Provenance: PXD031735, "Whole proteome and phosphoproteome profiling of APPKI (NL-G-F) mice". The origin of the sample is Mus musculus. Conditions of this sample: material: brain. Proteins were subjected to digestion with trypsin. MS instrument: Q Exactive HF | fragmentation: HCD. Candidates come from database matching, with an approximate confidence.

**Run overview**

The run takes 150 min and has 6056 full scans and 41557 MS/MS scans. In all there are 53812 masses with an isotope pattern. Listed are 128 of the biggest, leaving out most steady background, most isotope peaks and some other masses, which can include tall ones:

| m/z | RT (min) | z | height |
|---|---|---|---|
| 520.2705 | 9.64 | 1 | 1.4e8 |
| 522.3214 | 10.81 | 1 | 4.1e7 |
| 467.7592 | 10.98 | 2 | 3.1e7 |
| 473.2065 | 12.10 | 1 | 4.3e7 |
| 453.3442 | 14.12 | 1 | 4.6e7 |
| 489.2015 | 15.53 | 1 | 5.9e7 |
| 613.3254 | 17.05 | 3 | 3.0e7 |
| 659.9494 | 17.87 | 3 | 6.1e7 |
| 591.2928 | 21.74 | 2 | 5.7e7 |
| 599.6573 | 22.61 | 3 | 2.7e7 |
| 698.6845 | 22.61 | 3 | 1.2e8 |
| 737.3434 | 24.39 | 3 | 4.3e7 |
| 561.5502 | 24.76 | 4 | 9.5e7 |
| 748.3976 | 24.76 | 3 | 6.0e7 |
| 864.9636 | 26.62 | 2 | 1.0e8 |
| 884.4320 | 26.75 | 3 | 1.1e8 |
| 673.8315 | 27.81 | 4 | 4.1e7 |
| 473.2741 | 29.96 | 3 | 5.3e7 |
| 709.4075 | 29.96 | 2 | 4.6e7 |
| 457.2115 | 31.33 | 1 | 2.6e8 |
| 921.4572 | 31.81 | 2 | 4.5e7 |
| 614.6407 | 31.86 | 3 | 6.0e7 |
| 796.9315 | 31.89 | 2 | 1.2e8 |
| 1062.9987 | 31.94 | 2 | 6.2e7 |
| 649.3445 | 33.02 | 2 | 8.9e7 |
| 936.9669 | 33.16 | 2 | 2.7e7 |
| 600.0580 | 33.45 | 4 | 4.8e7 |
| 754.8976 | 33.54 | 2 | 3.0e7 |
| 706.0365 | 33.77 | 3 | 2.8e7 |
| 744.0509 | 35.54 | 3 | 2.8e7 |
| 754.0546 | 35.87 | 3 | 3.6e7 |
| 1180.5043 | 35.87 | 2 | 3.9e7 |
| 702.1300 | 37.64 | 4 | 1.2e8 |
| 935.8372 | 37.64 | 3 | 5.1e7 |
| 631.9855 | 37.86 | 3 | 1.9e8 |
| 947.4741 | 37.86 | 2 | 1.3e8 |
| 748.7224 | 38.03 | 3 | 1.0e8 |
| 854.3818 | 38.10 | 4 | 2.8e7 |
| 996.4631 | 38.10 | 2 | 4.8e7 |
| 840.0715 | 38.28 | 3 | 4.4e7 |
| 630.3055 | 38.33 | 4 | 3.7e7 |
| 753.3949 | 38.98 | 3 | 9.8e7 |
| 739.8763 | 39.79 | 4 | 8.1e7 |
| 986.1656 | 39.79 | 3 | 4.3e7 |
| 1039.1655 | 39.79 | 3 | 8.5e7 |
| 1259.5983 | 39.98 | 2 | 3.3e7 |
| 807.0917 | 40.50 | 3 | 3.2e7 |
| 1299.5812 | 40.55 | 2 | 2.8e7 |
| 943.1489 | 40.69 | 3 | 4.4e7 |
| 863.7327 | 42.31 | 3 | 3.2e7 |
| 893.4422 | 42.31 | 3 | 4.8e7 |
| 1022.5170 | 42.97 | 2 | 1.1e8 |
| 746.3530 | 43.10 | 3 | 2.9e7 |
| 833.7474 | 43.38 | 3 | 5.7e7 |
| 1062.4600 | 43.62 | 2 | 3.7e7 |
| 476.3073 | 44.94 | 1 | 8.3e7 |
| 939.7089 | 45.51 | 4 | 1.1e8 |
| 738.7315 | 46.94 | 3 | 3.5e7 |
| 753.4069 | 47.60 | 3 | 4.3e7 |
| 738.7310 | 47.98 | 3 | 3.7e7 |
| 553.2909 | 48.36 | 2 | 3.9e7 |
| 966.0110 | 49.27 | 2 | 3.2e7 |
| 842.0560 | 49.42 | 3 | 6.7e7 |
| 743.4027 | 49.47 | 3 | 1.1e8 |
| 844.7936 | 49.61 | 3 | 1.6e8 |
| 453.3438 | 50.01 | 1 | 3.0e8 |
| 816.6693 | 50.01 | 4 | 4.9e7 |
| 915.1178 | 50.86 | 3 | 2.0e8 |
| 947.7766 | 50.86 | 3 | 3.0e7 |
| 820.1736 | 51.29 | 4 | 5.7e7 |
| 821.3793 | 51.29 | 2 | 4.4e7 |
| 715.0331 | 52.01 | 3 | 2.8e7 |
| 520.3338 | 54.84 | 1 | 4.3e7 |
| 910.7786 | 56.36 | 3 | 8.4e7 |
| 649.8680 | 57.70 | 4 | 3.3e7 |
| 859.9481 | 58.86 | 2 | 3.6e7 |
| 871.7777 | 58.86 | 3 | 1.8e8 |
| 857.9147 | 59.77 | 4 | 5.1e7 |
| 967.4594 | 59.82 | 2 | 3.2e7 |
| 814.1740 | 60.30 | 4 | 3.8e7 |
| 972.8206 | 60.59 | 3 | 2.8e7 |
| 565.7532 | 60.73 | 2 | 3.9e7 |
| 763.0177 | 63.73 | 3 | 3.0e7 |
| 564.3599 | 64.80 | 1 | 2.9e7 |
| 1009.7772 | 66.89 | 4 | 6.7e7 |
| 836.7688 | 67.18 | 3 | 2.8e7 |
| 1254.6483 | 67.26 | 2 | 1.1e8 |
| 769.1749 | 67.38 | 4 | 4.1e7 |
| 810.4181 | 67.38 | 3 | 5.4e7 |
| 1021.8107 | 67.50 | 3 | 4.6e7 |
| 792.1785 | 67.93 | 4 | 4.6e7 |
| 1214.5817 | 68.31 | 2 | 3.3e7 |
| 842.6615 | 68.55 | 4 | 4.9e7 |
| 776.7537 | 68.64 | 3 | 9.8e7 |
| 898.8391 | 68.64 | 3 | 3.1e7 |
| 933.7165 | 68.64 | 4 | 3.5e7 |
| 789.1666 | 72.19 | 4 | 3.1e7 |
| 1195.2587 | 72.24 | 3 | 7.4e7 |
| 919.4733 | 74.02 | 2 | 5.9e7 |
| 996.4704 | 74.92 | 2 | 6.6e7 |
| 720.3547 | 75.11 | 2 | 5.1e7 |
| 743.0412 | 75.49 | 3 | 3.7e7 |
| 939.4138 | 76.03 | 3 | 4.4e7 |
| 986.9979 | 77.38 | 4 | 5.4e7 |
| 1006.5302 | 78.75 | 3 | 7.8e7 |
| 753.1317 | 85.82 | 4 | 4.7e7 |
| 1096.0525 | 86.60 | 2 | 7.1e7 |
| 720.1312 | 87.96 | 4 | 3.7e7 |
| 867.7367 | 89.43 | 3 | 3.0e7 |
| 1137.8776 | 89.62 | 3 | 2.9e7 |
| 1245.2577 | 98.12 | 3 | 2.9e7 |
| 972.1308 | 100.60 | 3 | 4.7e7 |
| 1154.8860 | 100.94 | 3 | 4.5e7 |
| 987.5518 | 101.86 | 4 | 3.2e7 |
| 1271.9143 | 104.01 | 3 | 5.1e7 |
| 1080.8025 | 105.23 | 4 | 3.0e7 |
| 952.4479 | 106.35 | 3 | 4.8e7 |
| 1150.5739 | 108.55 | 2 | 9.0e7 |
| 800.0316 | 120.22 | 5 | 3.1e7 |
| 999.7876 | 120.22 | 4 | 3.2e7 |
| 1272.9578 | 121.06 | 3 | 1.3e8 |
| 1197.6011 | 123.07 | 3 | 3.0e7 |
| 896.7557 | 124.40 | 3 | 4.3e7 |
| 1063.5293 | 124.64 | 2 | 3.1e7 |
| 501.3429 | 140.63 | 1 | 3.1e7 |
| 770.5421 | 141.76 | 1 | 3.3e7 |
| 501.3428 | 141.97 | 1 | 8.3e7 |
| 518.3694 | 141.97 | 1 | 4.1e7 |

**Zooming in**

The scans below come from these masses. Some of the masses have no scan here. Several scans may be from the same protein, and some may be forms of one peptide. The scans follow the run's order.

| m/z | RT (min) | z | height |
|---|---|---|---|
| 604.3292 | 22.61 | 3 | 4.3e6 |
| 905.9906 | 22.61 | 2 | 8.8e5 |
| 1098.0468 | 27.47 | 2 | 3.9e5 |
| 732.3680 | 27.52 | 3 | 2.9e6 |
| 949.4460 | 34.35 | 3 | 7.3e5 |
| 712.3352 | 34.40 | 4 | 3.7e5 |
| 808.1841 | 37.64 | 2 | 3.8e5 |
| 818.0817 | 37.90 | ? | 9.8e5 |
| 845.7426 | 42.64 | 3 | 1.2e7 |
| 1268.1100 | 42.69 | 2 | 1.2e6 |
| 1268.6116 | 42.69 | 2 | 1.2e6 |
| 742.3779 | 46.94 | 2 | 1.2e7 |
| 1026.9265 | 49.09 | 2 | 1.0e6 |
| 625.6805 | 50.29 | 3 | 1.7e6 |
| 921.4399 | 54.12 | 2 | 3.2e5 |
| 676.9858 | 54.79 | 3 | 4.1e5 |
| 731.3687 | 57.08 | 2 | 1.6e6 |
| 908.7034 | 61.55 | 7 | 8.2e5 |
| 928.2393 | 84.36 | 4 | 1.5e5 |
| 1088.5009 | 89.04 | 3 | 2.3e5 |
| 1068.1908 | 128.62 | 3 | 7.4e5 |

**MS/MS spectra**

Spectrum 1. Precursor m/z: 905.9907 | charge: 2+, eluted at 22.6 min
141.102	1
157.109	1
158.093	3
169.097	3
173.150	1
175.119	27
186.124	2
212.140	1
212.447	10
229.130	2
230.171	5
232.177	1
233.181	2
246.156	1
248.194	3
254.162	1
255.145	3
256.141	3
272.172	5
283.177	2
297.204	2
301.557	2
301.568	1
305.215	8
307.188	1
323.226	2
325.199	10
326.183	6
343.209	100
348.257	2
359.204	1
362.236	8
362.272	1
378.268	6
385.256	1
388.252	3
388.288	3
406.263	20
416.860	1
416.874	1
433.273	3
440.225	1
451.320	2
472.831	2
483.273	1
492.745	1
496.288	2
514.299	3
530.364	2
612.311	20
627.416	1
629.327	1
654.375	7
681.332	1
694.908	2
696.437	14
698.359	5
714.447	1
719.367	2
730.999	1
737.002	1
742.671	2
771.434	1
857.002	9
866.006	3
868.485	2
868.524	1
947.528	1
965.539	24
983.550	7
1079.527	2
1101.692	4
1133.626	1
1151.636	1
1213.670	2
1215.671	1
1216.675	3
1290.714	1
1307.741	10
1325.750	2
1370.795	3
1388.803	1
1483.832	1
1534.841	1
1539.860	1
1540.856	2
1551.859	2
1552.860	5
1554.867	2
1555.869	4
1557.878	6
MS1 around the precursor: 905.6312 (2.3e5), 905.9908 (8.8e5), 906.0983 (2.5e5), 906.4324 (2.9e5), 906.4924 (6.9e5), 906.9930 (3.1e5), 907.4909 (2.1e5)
Annotation: 343.21 y3; 175.12 y1; 406.26 b1; 612.31 y6; 1307.74 y10-H3PO4; 325.20 y3-H2O; 857.00 precursor-H3PO4++; 305.22 tag ion; 654.38 y10-H3PO4++; 378.27 a1; 326.18 y3-NH3; 1101.69 b5-H3PO4; 1370.80 b8-H3PO4; 158.09 y1-NH3; 169.10 int. PA; 229.13 y2-NH3; 530.36 int. PK[+304.2071]; 627.42 int. PPK[+304.2071]; 681.33 y7-H3PO4; 141.10 int. PA-CO; 157.11 y1-H2O; 246.16 y2; 440.23 y4-H2O
Sequences that fit: {"[+304.2071]-TPPK[+304.2071]S[+79.9663]PGDPAR": "secure"}
Protein: Tubulin polymerization-promoting protein (Tppp, Q7TQD2)

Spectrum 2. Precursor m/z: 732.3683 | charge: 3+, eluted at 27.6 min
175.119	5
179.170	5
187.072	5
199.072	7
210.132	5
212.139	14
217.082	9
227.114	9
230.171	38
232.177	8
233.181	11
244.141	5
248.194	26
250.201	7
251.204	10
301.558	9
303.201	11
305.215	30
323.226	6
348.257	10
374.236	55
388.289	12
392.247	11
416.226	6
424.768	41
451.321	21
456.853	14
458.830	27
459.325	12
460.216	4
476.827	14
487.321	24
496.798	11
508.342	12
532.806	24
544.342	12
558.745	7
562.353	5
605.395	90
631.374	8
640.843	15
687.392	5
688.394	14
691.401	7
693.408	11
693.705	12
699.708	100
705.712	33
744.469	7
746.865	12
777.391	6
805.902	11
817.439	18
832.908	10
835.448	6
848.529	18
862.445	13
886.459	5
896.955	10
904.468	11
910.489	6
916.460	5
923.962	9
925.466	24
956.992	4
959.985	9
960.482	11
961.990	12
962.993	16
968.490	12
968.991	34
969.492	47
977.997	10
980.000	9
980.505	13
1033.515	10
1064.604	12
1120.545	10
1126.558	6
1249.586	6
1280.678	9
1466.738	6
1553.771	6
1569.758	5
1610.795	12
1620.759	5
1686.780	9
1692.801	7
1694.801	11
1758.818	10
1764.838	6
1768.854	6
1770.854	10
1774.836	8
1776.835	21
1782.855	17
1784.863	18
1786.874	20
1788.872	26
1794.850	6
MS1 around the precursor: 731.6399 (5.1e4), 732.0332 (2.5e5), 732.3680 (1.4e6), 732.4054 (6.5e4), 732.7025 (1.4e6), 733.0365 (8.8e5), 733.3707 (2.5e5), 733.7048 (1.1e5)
Annotation: 699.71 precursor-H3PO4+++; 605.40 y3; 424.77 y5++; 305.22 tag ion; 487.32 b2-H3PO4; 532.81 y7++; 451.32 y1; 817.44 b6-H3PO4; 848.53 y5; 640.84 y9++; 688.39 b5-H3PO4; 862.45 y14++; 1064.60 y7; 746.87 b12-H3PO4++; 544.34 b3-H3PO4; 1610.80 y13; 508.34 y2; 303.20 y3++; 904.47 b7-H3PO4; 805.90 y13++; 1033.52 b8-H3PO4; 1120.55 b9-H3PO4; 1280.68 y9; 631.37 b4-H3PO4; 744.47 y4-NH3; 1249.59 b10-H3PO4; 777.39 y12++; 1466.74 y11; 1553.77 y12; 460.22 int. SESR
Sequences that fit: {"[+304.2071]-S[+79.9663]LGSGESESESRPGK[+304.2071]": "secure"}
Protein: Regulator of G-protein signaling 14 (Rgs14, P97492)

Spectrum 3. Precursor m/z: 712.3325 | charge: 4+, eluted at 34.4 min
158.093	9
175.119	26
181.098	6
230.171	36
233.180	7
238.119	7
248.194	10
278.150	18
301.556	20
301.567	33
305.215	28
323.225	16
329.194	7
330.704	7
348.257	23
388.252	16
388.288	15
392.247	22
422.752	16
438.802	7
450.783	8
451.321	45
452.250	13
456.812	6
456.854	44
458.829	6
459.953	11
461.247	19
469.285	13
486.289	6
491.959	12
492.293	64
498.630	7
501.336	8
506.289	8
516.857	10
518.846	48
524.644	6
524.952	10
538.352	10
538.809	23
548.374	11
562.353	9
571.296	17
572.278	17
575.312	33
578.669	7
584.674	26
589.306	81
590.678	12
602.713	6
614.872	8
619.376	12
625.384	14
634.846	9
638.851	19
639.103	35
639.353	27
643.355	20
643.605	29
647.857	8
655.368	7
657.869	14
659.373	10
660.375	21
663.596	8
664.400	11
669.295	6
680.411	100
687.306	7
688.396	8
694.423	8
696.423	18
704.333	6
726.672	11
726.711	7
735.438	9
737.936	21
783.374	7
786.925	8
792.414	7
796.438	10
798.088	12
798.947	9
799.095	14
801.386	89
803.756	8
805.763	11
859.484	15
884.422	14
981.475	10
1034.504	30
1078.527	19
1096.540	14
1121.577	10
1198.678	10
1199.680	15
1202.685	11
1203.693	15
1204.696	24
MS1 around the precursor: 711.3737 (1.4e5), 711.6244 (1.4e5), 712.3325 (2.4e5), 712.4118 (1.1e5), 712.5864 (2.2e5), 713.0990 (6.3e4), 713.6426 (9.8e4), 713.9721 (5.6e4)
Annotation: 801.39 y8; 589.31 y6; 575.31 b3-H3PO4; 305.22 tag ion; 175.12 y1; 392.25 b1; 1078.53 y11-H3PO4; 461.25 y5; 572.28 y6-NH3; 571.30 y6-H2O; 422.75 b5-H3PO4++; 981.48 y10-H3PO4; 158.09 y1-NH3; 786.93 b8-H3PO4++; 506.29 b2; 688.40 b4-H3PO4; 783.37 y8-H2O; 687.31 y7-NH3; 704.33 y7
Sequences that fit: {"[+304.2071]-SNS[+79.9663]LRK[+304.2071]ES[+79.9663]PPT[+79.9663]PDQGAASR": "secure"}
Protein: Serine/threonine-protein kinase PAK 5 (Pak5, Q8C015)

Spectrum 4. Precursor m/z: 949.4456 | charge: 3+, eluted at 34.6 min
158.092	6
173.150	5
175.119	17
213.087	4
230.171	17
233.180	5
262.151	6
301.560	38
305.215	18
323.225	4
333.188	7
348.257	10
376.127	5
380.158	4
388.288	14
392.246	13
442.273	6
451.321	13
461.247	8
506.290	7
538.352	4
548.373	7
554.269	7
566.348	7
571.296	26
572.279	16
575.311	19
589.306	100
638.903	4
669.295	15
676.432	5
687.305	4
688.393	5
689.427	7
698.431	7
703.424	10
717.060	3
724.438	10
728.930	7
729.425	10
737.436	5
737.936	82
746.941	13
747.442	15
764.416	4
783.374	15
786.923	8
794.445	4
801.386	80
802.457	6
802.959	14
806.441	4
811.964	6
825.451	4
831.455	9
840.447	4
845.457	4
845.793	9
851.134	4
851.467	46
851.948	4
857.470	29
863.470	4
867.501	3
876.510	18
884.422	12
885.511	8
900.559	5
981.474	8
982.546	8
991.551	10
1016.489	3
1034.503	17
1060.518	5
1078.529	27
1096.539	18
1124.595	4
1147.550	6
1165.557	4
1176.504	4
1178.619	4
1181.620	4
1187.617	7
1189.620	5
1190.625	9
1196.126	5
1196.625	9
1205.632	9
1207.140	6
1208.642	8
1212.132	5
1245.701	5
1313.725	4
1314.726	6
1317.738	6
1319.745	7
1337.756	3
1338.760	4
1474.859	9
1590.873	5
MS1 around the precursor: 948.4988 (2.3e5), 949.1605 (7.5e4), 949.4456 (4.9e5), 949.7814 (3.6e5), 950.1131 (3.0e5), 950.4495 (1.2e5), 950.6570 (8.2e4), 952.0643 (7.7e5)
Same neutral mass as scan 3, at another charge and at about the same time. Shared peaks include that scan's b1, b2, y1, y5, y6 and y8.
Annotation: 589.31 y6; 801.39 y8; 1078.53 y11-H3PO4; 571.30 y6-H2O; 575.31 b3-H3PO4; 305.22 tag ion; 175.12 y1; 572.28 y6-NH3; 783.37 y8-H2O; 392.25 b1; 703.42 b7-H3PO4++; 461.25 y5; 786.92 b8-H3PO4++; 981.47 y10-H3PO4; 506.29 b2; 333.19 y3; 158.09 y1-NH3; 262.15 y2; 376.13 int. PPT[+79.9663]; 688.39 b4-H3PO4; 687.31 y7-NH3; 1176.50 y11; 638.90 b6-H3PO4++
Sequences that fit: {"[+304.2071]-SNS[+79.9663]LRK[+304.2071]ES[+79.9663]PPT[+79.9663]PDQGAASR": "secure"}
Protein: Serine/threonine-protein kinase PAK 5 (Pak5, Q8C015)

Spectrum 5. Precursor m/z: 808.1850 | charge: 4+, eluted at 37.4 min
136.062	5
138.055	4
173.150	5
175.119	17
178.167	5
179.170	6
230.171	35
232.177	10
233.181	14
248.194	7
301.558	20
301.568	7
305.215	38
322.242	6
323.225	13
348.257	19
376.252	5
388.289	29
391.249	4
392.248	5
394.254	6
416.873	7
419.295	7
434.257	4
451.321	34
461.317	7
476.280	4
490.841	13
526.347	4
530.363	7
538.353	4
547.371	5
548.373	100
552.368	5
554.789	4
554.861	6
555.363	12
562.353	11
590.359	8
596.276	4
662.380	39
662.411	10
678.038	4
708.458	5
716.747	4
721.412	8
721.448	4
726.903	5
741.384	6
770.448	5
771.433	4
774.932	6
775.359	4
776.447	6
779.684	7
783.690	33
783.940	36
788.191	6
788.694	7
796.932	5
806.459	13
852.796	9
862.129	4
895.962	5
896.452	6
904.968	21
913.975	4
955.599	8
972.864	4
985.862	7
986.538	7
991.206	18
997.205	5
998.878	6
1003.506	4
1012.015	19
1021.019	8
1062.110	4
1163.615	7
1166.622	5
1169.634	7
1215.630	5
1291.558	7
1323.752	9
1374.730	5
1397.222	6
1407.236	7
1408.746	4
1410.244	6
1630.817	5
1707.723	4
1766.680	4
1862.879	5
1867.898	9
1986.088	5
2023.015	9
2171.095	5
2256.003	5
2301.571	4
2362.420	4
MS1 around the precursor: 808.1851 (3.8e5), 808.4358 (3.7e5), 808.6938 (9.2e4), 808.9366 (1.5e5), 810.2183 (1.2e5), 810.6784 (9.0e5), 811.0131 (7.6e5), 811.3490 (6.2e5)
Annotation: 548.37 y2; 662.38 b6++; 305.22 tag ion; 783.94 precursor-H3PO4++++ isotope; 451.32 y1; 783.69 precursor-H3PO4++++; 904.97 b11-H3PO4++; 1012.02 b13-H3PO4++; 490.84 y3++; 555.36 y4++; 662.41 y6++; 2023.02 b13-H3PO4; 1323.75 b6; 590.36 b2; 530.36 y2-H2O; 461.32 b1; 896.45 b10++; 776.45 int. VDEK[+304.2071]; 726.90 b7++; 796.93 b9-H3PO4++; 770.45 y8++
Sequences that fit: {"[+304.2071]-REGK[+304.2071]EDEAS[+79.9663]TDVDEK[+304.2071]PK[+304.2071]": "secure"}
Protein: Monocarboxylate transporter 1 (Slc16a1, P53986)

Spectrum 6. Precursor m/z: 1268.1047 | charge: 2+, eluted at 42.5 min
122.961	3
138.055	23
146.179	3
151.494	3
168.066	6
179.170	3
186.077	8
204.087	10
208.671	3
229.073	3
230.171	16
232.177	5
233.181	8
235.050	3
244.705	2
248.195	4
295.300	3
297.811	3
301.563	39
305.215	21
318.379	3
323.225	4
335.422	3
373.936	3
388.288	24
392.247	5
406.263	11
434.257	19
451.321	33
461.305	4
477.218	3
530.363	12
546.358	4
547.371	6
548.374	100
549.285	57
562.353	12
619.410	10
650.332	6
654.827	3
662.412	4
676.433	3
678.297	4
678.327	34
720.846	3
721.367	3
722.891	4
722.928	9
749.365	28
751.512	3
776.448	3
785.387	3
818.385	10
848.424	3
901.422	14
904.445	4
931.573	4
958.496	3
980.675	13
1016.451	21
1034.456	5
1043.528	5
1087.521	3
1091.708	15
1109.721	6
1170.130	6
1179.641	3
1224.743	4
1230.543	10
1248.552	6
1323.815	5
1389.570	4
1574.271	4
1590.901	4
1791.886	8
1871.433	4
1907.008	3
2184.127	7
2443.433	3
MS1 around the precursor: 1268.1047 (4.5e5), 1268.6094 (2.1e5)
Compared with scan 5, the neutral mass is about 694.52 Da lighter. Recurring here: that scan's y1, y2 and y6++.
Annotation: 548.37 y2; 549.29 b2; 678.33 b3; 451.32 y1; 749.37 b4; 305.22 tag ion; 434.26 b1; 1091.71 y4-H2O; 980.68 y3; 562.35 int. EK[+304.2071]; 530.36 y2-H2O; 406.26 a1; 818.39 b5-H3PO4; 650.33 a3; 1109.72 y4; 1323.82 y6; 1224.74 y5; 662.41 y6++; 721.37 a4; 776.45 int. VDEK[+304.2071]
Sequences that fit: {"[+304.2071]-EDEAS[+79.9663]T[+79.9663]DVDEK[+304.2071]PK[+304.2071]": "secure"}
Protein: Monocarboxylate transporter 1 (Slc16a1, P53986)

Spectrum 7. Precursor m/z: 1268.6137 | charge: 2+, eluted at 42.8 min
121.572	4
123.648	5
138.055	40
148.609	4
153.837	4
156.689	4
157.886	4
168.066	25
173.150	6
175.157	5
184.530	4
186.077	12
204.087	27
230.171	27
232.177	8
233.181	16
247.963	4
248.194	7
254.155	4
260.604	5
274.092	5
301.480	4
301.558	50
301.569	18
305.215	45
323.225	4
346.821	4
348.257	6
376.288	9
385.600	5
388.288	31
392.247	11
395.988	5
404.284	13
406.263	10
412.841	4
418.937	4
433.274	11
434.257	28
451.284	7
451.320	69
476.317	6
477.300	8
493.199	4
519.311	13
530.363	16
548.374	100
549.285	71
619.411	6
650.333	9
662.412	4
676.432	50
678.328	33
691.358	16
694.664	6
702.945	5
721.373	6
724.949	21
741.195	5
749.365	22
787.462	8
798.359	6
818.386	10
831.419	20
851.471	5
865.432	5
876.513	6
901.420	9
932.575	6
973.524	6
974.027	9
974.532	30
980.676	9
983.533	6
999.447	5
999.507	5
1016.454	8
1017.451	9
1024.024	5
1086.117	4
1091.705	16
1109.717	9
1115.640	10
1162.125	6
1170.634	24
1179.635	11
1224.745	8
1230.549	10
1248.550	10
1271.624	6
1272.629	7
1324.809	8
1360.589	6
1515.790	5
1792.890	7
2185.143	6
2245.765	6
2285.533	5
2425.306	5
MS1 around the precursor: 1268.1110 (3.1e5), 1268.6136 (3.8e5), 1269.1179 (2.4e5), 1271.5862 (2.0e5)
Annotation: 548.37 y2; 549.29 b2; 451.32 y1; 305.22 tag ion; 678.33 b3; 434.26 b1; 749.37 b4; 530.36 y2-H2O; 1091.71 y4-H2O; 818.39 b5-H3PO4; 406.26 a1; 650.33 a3; 1109.72 y4; 980.68 y3; 1224.75 y5; 721.37 a4; 662.41 y6++
Sequences that fit: {"[+304.2071]-EDEAS[+79.9663]T[+79.9663]DVDEK[+304.2071]PK[+304.2071] as its M+1 isotope": "secure"}
Protein: Monocarboxylate transporter 1 (Slc16a1, P53986)

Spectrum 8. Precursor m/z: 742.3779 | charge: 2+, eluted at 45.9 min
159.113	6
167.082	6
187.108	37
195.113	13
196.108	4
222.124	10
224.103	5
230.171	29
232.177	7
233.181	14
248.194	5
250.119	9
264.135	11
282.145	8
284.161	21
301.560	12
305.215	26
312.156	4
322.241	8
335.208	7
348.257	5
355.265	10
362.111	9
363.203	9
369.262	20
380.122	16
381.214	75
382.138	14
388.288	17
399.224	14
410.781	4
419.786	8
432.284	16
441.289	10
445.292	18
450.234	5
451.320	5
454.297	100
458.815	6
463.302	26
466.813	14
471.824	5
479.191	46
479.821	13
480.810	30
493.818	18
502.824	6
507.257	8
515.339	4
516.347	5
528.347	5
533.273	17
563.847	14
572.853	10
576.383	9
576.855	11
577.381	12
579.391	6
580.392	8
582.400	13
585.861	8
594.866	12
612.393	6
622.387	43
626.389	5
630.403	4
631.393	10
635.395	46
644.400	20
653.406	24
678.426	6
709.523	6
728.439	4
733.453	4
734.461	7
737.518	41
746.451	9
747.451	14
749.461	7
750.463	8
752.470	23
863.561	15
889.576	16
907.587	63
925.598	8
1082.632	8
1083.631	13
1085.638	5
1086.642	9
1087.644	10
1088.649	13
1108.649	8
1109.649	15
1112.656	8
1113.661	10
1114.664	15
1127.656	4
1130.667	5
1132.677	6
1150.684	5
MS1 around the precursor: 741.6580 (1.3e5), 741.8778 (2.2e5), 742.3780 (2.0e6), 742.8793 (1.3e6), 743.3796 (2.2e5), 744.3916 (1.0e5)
Annotation: 381.21 y4-H3PO4; 907.59 b3-H3PO4; 479.19 y4; 737.52 b1; 187.11 y2-H3PO4; 305.22 tag ion; 284.16 y3-H3PO4; 382.14 y3; 362.11 int. S[+79.9663]PP; 709.52 a1; 502.82 b4-H3PO4++
Sequences that fit: {"[+304.2071]-K[+304.2071]TS[+79.9663]PPS[+79.9663]V": "probable"}
Protein: Puromycin-sensitive aminopeptidase (Npepps, Q11011)

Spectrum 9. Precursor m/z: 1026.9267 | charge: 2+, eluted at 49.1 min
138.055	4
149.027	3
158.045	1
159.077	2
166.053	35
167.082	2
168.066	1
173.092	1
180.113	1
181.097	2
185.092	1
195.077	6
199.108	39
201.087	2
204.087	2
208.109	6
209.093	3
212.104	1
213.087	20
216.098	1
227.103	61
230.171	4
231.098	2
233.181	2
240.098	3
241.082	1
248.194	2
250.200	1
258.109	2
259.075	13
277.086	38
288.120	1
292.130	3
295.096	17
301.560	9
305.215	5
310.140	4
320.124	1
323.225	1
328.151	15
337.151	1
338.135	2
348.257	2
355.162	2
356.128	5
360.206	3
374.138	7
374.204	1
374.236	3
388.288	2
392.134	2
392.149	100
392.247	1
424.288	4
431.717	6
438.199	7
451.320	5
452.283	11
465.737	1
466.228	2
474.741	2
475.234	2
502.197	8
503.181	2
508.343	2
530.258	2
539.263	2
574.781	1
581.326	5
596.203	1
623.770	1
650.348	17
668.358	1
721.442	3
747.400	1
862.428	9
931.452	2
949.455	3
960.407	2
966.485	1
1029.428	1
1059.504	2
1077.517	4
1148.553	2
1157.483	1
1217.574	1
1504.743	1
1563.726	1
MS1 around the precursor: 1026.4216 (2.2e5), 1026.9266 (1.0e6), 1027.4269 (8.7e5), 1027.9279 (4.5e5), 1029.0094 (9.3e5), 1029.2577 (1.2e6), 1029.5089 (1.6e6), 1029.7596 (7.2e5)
Annotation: 392.15 y3; 227.10 int. PE; 199.11 int. PE-CO; 277.09 y2-H2O; 166.05 y1; 213.09 int. PD; 650.35 b3-H3PO4; 295.10 y2; 328.15 y3-CH4SO; 452.28 b1; 862.43 b5-H3PO4; 502.20 y4-H2O; 374.14 y3-H2O; 581.33 b2; 305.22 tag ion; 424.29 a1; 1077.52 b7-H3PO4; 240.10 int. EQ-H2O; 209.09 int. PE-H2O; 949.46 b6-H3PO4; 201.09 int. AE; 159.08 int. AS; 503.18 y4-NH3; 1148.55 b8-H3PO4; 960.41 b5; 258.11 int. EQ; 231.10 y2-CH4SO; 355.16 int. EQP; 216.10 int. SQ; 747.40 b4-H3PO4; 1157.48 b7-H2O; 337.15 int. EQP-H2O; 1029.43 b6-H2O; 288.12 int. SAE; 185.09 int. PD-CO; 1563.73 b12-H3PO4; 173.09 int. AE-CO
Sequences that fit: {"[+304.2071]-FES[+79.9663]PDSQASAEQPEM[+15.9949]": "secure"}
Protein: Vacuolar protein sorting-associated protein 26A (Vps26a, P40336)

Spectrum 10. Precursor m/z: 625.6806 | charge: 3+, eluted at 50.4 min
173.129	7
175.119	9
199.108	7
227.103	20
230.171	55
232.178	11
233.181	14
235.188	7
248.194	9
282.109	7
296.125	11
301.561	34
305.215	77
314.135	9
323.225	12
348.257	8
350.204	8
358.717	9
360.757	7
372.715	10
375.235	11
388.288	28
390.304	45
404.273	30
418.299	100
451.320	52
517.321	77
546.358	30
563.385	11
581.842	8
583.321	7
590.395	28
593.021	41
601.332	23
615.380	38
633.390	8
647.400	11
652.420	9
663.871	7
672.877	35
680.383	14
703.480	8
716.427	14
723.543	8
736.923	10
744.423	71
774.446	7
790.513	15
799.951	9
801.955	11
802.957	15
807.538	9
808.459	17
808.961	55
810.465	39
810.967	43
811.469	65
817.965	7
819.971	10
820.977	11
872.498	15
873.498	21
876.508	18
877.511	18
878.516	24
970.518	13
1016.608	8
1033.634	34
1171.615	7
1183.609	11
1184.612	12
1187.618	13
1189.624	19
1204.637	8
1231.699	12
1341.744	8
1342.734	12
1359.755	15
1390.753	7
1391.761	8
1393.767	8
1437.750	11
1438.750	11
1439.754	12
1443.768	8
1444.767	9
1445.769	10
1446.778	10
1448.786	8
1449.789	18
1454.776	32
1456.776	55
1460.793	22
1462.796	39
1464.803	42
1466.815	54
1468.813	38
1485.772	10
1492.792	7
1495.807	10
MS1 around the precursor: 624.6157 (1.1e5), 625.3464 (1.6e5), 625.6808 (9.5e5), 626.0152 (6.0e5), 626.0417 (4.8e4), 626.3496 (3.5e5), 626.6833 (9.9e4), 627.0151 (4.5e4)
Annotation: 418.30 b1; 305.22 tag ion; 517.32 y6++; 744.42 b4-H3PO4; 451.32 y1; 390.30 a1; 593.02 precursor-H3PO4+++; 615.38 b3-H3PO4; 1033.63 y6; 546.36 b2; 404.27 y4++; 590.40 y2-NH3; 790.51 y4-NH3; 1359.76 y9-H3PO4; 680.38 y9-H3PO4++; 970.52 b6-H3PO4; 1231.70 y8-H3PO4; 296.13 int. PES-H2O; 314.14 int. PES; 807.54 y4; 581.84 y7++; 703.48 y3-NH3; 1016.61 y6-NH3; 360.76 y3++; 663.87 b9-H3PO4++; 583.32 int. PESIR
Sequences that fit: {"[+304.2071]-LQS[+79.9663]EPESIRK[+304.2071]": "secure"}
Protein: Clathrin light chain A (Clta, O08585)

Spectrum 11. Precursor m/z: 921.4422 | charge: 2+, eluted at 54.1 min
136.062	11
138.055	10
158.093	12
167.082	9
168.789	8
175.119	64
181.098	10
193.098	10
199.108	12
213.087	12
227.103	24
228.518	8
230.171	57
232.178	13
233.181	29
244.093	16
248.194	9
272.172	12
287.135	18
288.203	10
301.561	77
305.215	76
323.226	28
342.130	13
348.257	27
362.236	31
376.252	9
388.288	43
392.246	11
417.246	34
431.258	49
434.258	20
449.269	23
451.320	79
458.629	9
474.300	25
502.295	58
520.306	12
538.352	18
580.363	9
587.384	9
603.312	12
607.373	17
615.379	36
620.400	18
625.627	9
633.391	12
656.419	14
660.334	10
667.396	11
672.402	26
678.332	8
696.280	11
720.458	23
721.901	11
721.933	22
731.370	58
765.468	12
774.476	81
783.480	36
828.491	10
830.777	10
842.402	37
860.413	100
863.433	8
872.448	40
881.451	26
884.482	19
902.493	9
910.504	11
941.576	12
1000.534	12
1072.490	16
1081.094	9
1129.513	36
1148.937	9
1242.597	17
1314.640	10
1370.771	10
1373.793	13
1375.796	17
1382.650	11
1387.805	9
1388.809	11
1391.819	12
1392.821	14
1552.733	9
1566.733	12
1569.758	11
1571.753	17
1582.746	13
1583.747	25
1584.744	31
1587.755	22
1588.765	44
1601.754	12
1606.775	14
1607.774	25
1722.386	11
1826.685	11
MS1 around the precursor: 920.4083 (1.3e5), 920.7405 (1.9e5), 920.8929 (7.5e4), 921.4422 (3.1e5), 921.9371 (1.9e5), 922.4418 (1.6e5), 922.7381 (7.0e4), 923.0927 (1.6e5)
Annotation: 860.41 y8; 305.22 tag ion; 175.12 y1; 731.37 y7; 502.30 b3-H3PO4; 431.26 b2-H3PO4; 872.45 precursor-H3PO4++; 842.40 y8-H2O; 615.38 b4-H3PO4; 1129.51 y11; 417.25 y3; 362.24 b1; 672.40 b5-H3PO4; 884.48 b7-H3PO4; 287.14 y2-NH3; 1242.60 y12; 1072.49 y10; 244.09 int. GGE; 342.13 int. PDE; 603.31 y5; 158.09 y1-NH3; 1382.65 y14-H3PO4; 660.33 y6
Sequences that fit: {"[+304.2071]-GS[+79.9663]ALGPDEAGGELER": "probable"}
Protein: Liprin-alpha-3 (Ppfia3, P60469)

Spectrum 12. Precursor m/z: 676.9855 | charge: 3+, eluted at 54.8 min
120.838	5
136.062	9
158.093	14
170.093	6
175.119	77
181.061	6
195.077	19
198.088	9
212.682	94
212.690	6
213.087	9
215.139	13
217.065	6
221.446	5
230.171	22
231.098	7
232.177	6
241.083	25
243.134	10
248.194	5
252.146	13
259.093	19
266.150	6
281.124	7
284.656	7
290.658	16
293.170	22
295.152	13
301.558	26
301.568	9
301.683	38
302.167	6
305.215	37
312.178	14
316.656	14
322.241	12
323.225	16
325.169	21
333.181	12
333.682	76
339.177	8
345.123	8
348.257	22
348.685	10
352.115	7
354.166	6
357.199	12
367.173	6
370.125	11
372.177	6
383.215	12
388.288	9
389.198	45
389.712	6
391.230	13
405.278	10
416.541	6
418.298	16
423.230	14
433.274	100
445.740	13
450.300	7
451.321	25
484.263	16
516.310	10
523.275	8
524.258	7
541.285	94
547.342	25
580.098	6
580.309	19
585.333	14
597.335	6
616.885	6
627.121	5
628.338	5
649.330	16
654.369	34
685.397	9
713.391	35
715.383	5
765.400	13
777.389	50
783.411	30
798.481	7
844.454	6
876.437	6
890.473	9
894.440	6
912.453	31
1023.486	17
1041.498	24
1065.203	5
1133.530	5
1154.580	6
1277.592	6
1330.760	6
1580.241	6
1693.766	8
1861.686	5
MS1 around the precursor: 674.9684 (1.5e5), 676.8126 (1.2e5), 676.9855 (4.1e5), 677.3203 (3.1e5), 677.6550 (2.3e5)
Annotation: 433.27 b1; 541.29 y5; 175.12 y1; 777.39 b4-H3PO4; 305.22 tag ion; 654.37 y6; 912.45 y8; 783.41 y7; 1041.50 y9; 580.31 b2; 1023.49 y9-H2O; 649.33 b3-H3PO4; 484.26 y4; 312.18 y2; 158.09 y1-NH3; 765.40 y7-H2O; 295.15 y2-NH3; 383.22 y3; 405.28 a1; 516.31 b2-CH4SO; 890.47 b5-H3PO4; 523.28 y5-H2O; 524.26 y5-NH3; 354.17 int. LEE-H2O; 894.44 y8-H2O; 1277.59 b8-H3PO4; 1154.58 y10; 372.18 int. LEE; 367.17 int. GTAH
Sequences that fit: {"[+304.2071]-QM[+15.9949]S[+79.9663]QLEEELGTAHR": "secure"}
Protein: Liprin-alpha-3 (Ppfia3, P60469)

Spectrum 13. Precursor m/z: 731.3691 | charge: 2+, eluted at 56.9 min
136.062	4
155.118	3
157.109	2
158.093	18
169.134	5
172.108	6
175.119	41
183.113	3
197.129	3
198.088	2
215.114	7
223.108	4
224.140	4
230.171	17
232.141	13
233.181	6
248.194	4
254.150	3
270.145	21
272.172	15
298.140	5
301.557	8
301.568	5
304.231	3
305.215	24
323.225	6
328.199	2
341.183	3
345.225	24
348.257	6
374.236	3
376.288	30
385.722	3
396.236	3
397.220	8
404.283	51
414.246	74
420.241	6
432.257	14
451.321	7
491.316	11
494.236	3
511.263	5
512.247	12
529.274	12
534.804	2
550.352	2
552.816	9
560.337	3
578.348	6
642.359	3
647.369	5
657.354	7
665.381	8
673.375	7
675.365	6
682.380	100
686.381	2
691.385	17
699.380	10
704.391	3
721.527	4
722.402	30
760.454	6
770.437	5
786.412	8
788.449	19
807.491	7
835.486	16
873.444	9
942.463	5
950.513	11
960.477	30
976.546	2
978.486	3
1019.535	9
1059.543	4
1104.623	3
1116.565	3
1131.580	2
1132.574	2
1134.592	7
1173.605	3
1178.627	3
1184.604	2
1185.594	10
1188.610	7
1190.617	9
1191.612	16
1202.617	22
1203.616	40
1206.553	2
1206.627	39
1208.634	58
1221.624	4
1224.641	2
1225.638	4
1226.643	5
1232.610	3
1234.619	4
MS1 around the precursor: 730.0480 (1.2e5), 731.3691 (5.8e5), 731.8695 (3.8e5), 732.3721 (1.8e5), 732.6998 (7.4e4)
Annotation: 682.38 precursor-H3PO4++; 414.25 y4-H3PO4; 404.28 b1; 175.12 y1; 722.40 b5; 960.48 y10-H3PO4; 376.29 a1; 305.22 tag ion; 345.23 y3; 158.09 y1-NH3; 835.49 b6; 232.14 y2; 529.27 y5-H3PO4; 950.51 b7; 491.32 b2; 699.38 y7-H3PO4; 1019.54 b8-H3PO4; 873.44 y9-H3PO4; 786.41 y8-H3PO4; 665.38 b4; 215.11 y2-NH3; 807.49 a6; 578.35 b3; 647.37 b4-H2O; 560.34 b3-H2O; 704.39 b5-H2O; 642.36 y6-H3PO4; 550.35 a3; 157.11 y1-H2O; 328.20 y3-NH3
Sequences that fit: {"[+304.2071]-VSSSGLDS[+79.9663]LGR": "secure"}
Protein: Liprin-alpha-3 (Ppfia3, P60469)

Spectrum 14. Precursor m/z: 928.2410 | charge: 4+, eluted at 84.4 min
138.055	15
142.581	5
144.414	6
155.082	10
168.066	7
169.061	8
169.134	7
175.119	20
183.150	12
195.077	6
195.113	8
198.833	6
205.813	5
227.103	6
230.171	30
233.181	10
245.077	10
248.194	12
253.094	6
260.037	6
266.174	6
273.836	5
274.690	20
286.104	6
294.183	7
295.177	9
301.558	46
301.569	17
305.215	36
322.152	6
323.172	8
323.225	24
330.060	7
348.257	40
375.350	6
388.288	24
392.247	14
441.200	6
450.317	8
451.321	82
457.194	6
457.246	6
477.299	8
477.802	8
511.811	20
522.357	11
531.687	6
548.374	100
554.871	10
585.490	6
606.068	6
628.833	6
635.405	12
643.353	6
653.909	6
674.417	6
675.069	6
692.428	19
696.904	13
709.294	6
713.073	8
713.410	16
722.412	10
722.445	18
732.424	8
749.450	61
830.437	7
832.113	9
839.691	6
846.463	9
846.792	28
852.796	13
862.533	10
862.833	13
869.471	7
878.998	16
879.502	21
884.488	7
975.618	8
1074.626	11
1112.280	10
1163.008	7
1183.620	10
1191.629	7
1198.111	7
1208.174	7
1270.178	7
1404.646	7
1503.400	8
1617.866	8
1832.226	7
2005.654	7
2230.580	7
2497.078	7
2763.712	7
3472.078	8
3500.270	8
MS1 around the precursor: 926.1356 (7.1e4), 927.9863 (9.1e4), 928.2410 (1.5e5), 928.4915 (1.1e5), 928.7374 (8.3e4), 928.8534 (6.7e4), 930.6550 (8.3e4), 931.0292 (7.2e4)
Annotation: 548.37 y2; 451.32 y1; 749.45 y5; 305.22 tag ion; 511.81 b4-H3PO4++; 274.69 y2++; 692.43 y4; 392.25 b1; 696.90 b7-H3PO4++; 635.41 y3; 862.53 y6; 477.80 b3++ isotope; 477.30 b3++; 975.62 y7; 732.42 y5-NH3; 674.42 y4-H2O; 266.17 y2-NH3++
Sequences that fit: {"[+304.2071]-SK[+304.2071]ES[+79.9663]LQEAGK[+304.2071]S[+79.9663]DANTDLIGGSPK[+304.2071] as its M+1 isotope": "favoured", "[+304.2071]-SK[+304.2071]ES[+79.9663]LQEAGK[+304.2071]SDANT[+79.9663]DLIGGSPK[+304.2071] as its M+1 isotope": "outside chance"}
Same sequence; the site is what is uncertain.
Protein: Monocarboxylate transporter 1 (Slc16a1, P53986)

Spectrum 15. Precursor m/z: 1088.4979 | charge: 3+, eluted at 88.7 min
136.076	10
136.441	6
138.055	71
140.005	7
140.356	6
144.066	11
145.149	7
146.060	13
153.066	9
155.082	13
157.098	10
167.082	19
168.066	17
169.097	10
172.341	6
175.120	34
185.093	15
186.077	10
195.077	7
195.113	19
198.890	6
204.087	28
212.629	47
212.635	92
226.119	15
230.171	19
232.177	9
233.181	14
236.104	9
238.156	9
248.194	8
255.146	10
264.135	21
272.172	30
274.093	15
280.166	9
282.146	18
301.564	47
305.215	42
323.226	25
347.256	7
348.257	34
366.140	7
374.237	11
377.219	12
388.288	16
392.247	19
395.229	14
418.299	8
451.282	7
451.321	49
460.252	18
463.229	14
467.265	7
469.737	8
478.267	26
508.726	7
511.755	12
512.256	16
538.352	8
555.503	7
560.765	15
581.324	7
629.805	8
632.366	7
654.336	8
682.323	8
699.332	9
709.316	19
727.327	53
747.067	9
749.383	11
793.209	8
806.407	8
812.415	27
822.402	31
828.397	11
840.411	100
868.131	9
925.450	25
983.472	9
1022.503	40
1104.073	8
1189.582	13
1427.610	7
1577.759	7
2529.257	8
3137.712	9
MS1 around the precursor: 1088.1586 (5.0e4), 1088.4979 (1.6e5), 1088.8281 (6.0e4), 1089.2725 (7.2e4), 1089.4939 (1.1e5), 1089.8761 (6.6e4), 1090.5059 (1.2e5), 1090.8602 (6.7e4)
Annotation: 840.41 b5; 727.33 b4; 305.22 tag ion; 1022.50 y10; 175.12 y1; 822.40 b5-H2O; 272.17 y2; 812.42 a5; 925.45 y9; 264.14 int. PPS-H2O; 392.25 b1; 709.32 b4-H2O; 460.25 y4; 282.15 int. PPS; 512.26 y10++ isotope; 463.23 y9++; 395.23 int. SLPP; 511.76 y10++; 828.40 y8; 255.15 y2-NH3; 699.33 a4; 654.34 y6; 451.28 a2; 1427.61 y14-NH3
Sequences that fit: {"[+304.2071]-SSC[+58.0055]SLPPS[+79.9663]LTTSTLASPS[+79.9663]PPSSGHSTPR as its M+2 isotope": "outside chance", "[+304.2071]-SSC[+58.0055]SLPPSLTTSTLAS[+79.9663]PS[+79.9663]PPSSGHSTPR as its M+2 isotope": "outside chance", "[+304.2071]-SSC[+58.0055]SLPPS[+79.9663]LTTSTLAS[+79.9663]PSPPSSGHSTPR as its M+2 isotope": "outside chance", "[+304.2071]-SSC[+58.0055]SLPPSLT[+79.9663]TSTLASPS[+79.9663]PPSSGHSTPR as its M+2 isotope": "outside chance"}
Same sequence; the site is what is uncertain.
Protein: Liprin-alpha-3 (Ppfia3, P60469), if the peptide is right

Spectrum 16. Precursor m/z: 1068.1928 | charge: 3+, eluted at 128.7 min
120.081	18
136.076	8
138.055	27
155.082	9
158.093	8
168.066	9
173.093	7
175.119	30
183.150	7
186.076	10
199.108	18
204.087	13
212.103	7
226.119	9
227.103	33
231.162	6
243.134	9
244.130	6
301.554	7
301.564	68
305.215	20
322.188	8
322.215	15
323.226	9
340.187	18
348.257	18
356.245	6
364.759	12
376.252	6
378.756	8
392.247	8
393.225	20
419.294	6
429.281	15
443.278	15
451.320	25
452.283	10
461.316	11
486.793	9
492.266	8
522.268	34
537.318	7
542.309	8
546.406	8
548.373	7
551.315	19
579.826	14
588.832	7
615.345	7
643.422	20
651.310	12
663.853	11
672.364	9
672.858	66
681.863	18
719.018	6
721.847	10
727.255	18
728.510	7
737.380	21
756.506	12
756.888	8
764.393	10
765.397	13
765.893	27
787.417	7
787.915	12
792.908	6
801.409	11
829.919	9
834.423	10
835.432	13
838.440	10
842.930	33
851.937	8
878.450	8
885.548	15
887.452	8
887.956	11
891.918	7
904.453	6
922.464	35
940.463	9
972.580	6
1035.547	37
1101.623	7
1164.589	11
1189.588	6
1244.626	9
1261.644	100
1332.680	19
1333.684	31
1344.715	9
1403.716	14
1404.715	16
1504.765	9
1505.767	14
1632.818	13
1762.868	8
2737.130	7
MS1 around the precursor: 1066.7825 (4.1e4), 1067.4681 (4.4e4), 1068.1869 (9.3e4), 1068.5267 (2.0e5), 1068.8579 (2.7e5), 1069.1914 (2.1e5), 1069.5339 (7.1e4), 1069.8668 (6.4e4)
Annotation: 1261.64 y11; 1035.55 y9; 922.46 y8; 522.27 y4; 227.10 int. PE; 1333.68 y12 isotope; 175.12 y1; 393.23 y3; 643.42 b3-H3PO4; 305.22 tag ion; 1332.68 y12; 551.32 b7-H3PO4++; 199.11 int. PE-CO; 120.08 Imm-F; 340.19 int. PEL; 1404.72 y13 isotope; 443.28 b5-H3PO4++; 885.55 b5-H3PO4; 322.22 b3-H3PO4++; 579.83 b8-H3PO4++; 1403.72 y13; 1505.77 y14 isotope; 1632.82 y16; 765.40 b12-H3PO4++; 835.43 y7; 651.31 y5; 756.51 b4-H3PO4; 461.32 b1; 1164.59 y10; 764.39 y6; 226.12 int. ATA-H2O; 1504.77 y14; 486.79 b6-H3PO4++; 1244.63 y11-NH3; 243.13 int. LE; 155.08 int. AT-H2O; 672.36 b10-H3PO4++; 322.19 y2; 492.27 b5++; 378.76 b4-H3PO4++; 158.09 y1-NH3; 546.41 a2; 891.92 b14-NH3++; 173.09 int. AT; 1101.62 b7-H3PO4; 615.35 b9-H3PO4++; 972.58 b6-H3PO4; 904.45 y8-H2O; 231.16 b1++; 244.13 int. ATA
Sequences that fit: {"[+304.2071]-RLS[+79.9663]LESEGANEGATAAPELSALEEAFR": "secure"}
Protein: Tubulin polymerization-promoting protein (Tppp, Q7TQD2)

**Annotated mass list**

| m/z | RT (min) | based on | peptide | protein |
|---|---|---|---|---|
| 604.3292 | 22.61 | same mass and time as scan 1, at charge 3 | [+304.2071]-TPPK[+304.2071]S[+79.9663]PGDPAR | Tppp |
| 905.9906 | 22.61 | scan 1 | [+304.2071]-TPPK[+304.2071]S[+79.9663]PGDPAR | Tppp |
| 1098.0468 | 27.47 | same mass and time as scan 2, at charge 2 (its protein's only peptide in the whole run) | [+304.2071]-S[+79.9663]LGSGESESESRPGK[+304.2071] | Rgs14 (rests on one peptide) |
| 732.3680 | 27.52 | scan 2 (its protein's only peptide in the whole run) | [+304.2071]-S[+79.9663]LGSGESESESRPGK[+304.2071] | Rgs14 (rests on one peptide) |
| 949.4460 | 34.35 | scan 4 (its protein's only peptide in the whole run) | [+304.2071]-SNS[+79.9663]LRK[+304.2071]ES[+79.9663]PPT[+79.9663]PDQGAASR | Pak5 (rests on one peptide) |
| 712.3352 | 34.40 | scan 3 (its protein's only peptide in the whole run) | [+304.2071]-SNS[+79.9663]LRK[+304.2071]ES[+79.9663]PPT[+79.9663]PDQGAASR | Pak5 (rests on one peptide) |
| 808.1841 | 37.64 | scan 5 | [+304.2071]-REGK[+304.2071]EDEAS[+79.9663]TDVDEK[+304.2071]PK[+304.2071] | Slc16a1 |
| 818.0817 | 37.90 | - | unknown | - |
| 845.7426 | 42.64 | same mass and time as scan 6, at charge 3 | [+304.2071]-EDEAS[+79.9663]T[+79.9663]DVDEK[+304.2071]PK[+304.2071] | Slc16a1 |
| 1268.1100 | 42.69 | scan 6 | [+304.2071]-EDEAS[+79.9663]T[+79.9663]DVDEK[+304.2071]PK[+304.2071] | Slc16a1 |
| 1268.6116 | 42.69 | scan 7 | [+304.2071]-EDEAS[+79.9663]T[+79.9663]DVDEK[+304.2071]PK[+304.2071] as its M+1 isotope | Slc16a1 |
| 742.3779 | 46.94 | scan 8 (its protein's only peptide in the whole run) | [+304.2071]-K[+304.2071]TS[+79.9663]PPS[+79.9663]V | Npepps (rests on one peptide) |
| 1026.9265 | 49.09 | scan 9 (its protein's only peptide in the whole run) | [+304.2071]-FES[+79.9663]PDSQASAEQPEM[+15.9949] | Vps26a (rests on one peptide) |
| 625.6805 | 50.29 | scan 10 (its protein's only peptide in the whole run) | [+304.2071]-LQS[+79.9663]EPESIRK[+304.2071] | Clta (rests on one peptide) |
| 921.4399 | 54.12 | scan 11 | [+304.2071]-GS[+79.9663]ALGPDEAGGELER | Ppfia3 |
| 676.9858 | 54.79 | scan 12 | [+304.2071]-QM[+15.9949]S[+79.9663]QLEEELGTAHR | Ppfia3 |
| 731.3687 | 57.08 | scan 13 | [+304.2071]-VSSSGLDS[+79.9663]LGR | Ppfia3 |
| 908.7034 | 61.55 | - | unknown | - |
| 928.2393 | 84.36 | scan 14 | [+304.2071]-SK[+304.2071]ES[+79.9663]LQEAGK[+304.2071]S[+79.9663]DANTDLIGGSPK[+304.2071] as its M+1 isotope (site uncertain) | Slc16a1 |
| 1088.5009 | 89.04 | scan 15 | [+304.2071]-SSC[+58.0055]SLPPS[+79.9663]LTTSTLASPS[+79.9663]PPSSGHSTPR as its M+2 isotope (only a guess) | Ppfia3, if the peptide is right |
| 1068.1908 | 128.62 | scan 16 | [+304.2071]-RLS[+79.9663]LESEGANEGATAAPELSALEEAFR | Tppp |

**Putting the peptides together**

- Scans 1 and 16: 2 peptides of Tubulin polymerization-promoting protein (Tppp, Q7TQD2). These scans cover residues 15-25 and 29-55 of its 218 residues.
- Scans 5, 6, 7 and 14: 3 peptides of Monocarboxylate transporter 1 (Slc16a1, P53986). These scans cover residues 210-232 and 453-469 of its 493 residues.
- Scans 11, 12 and 13: 3 peptides of Liprin-alpha-3 (Ppfia3, P60469). These scans cover residues 16-30, 262-275 and 638-648 of its 1194 residues. Scan 15 may belong here too.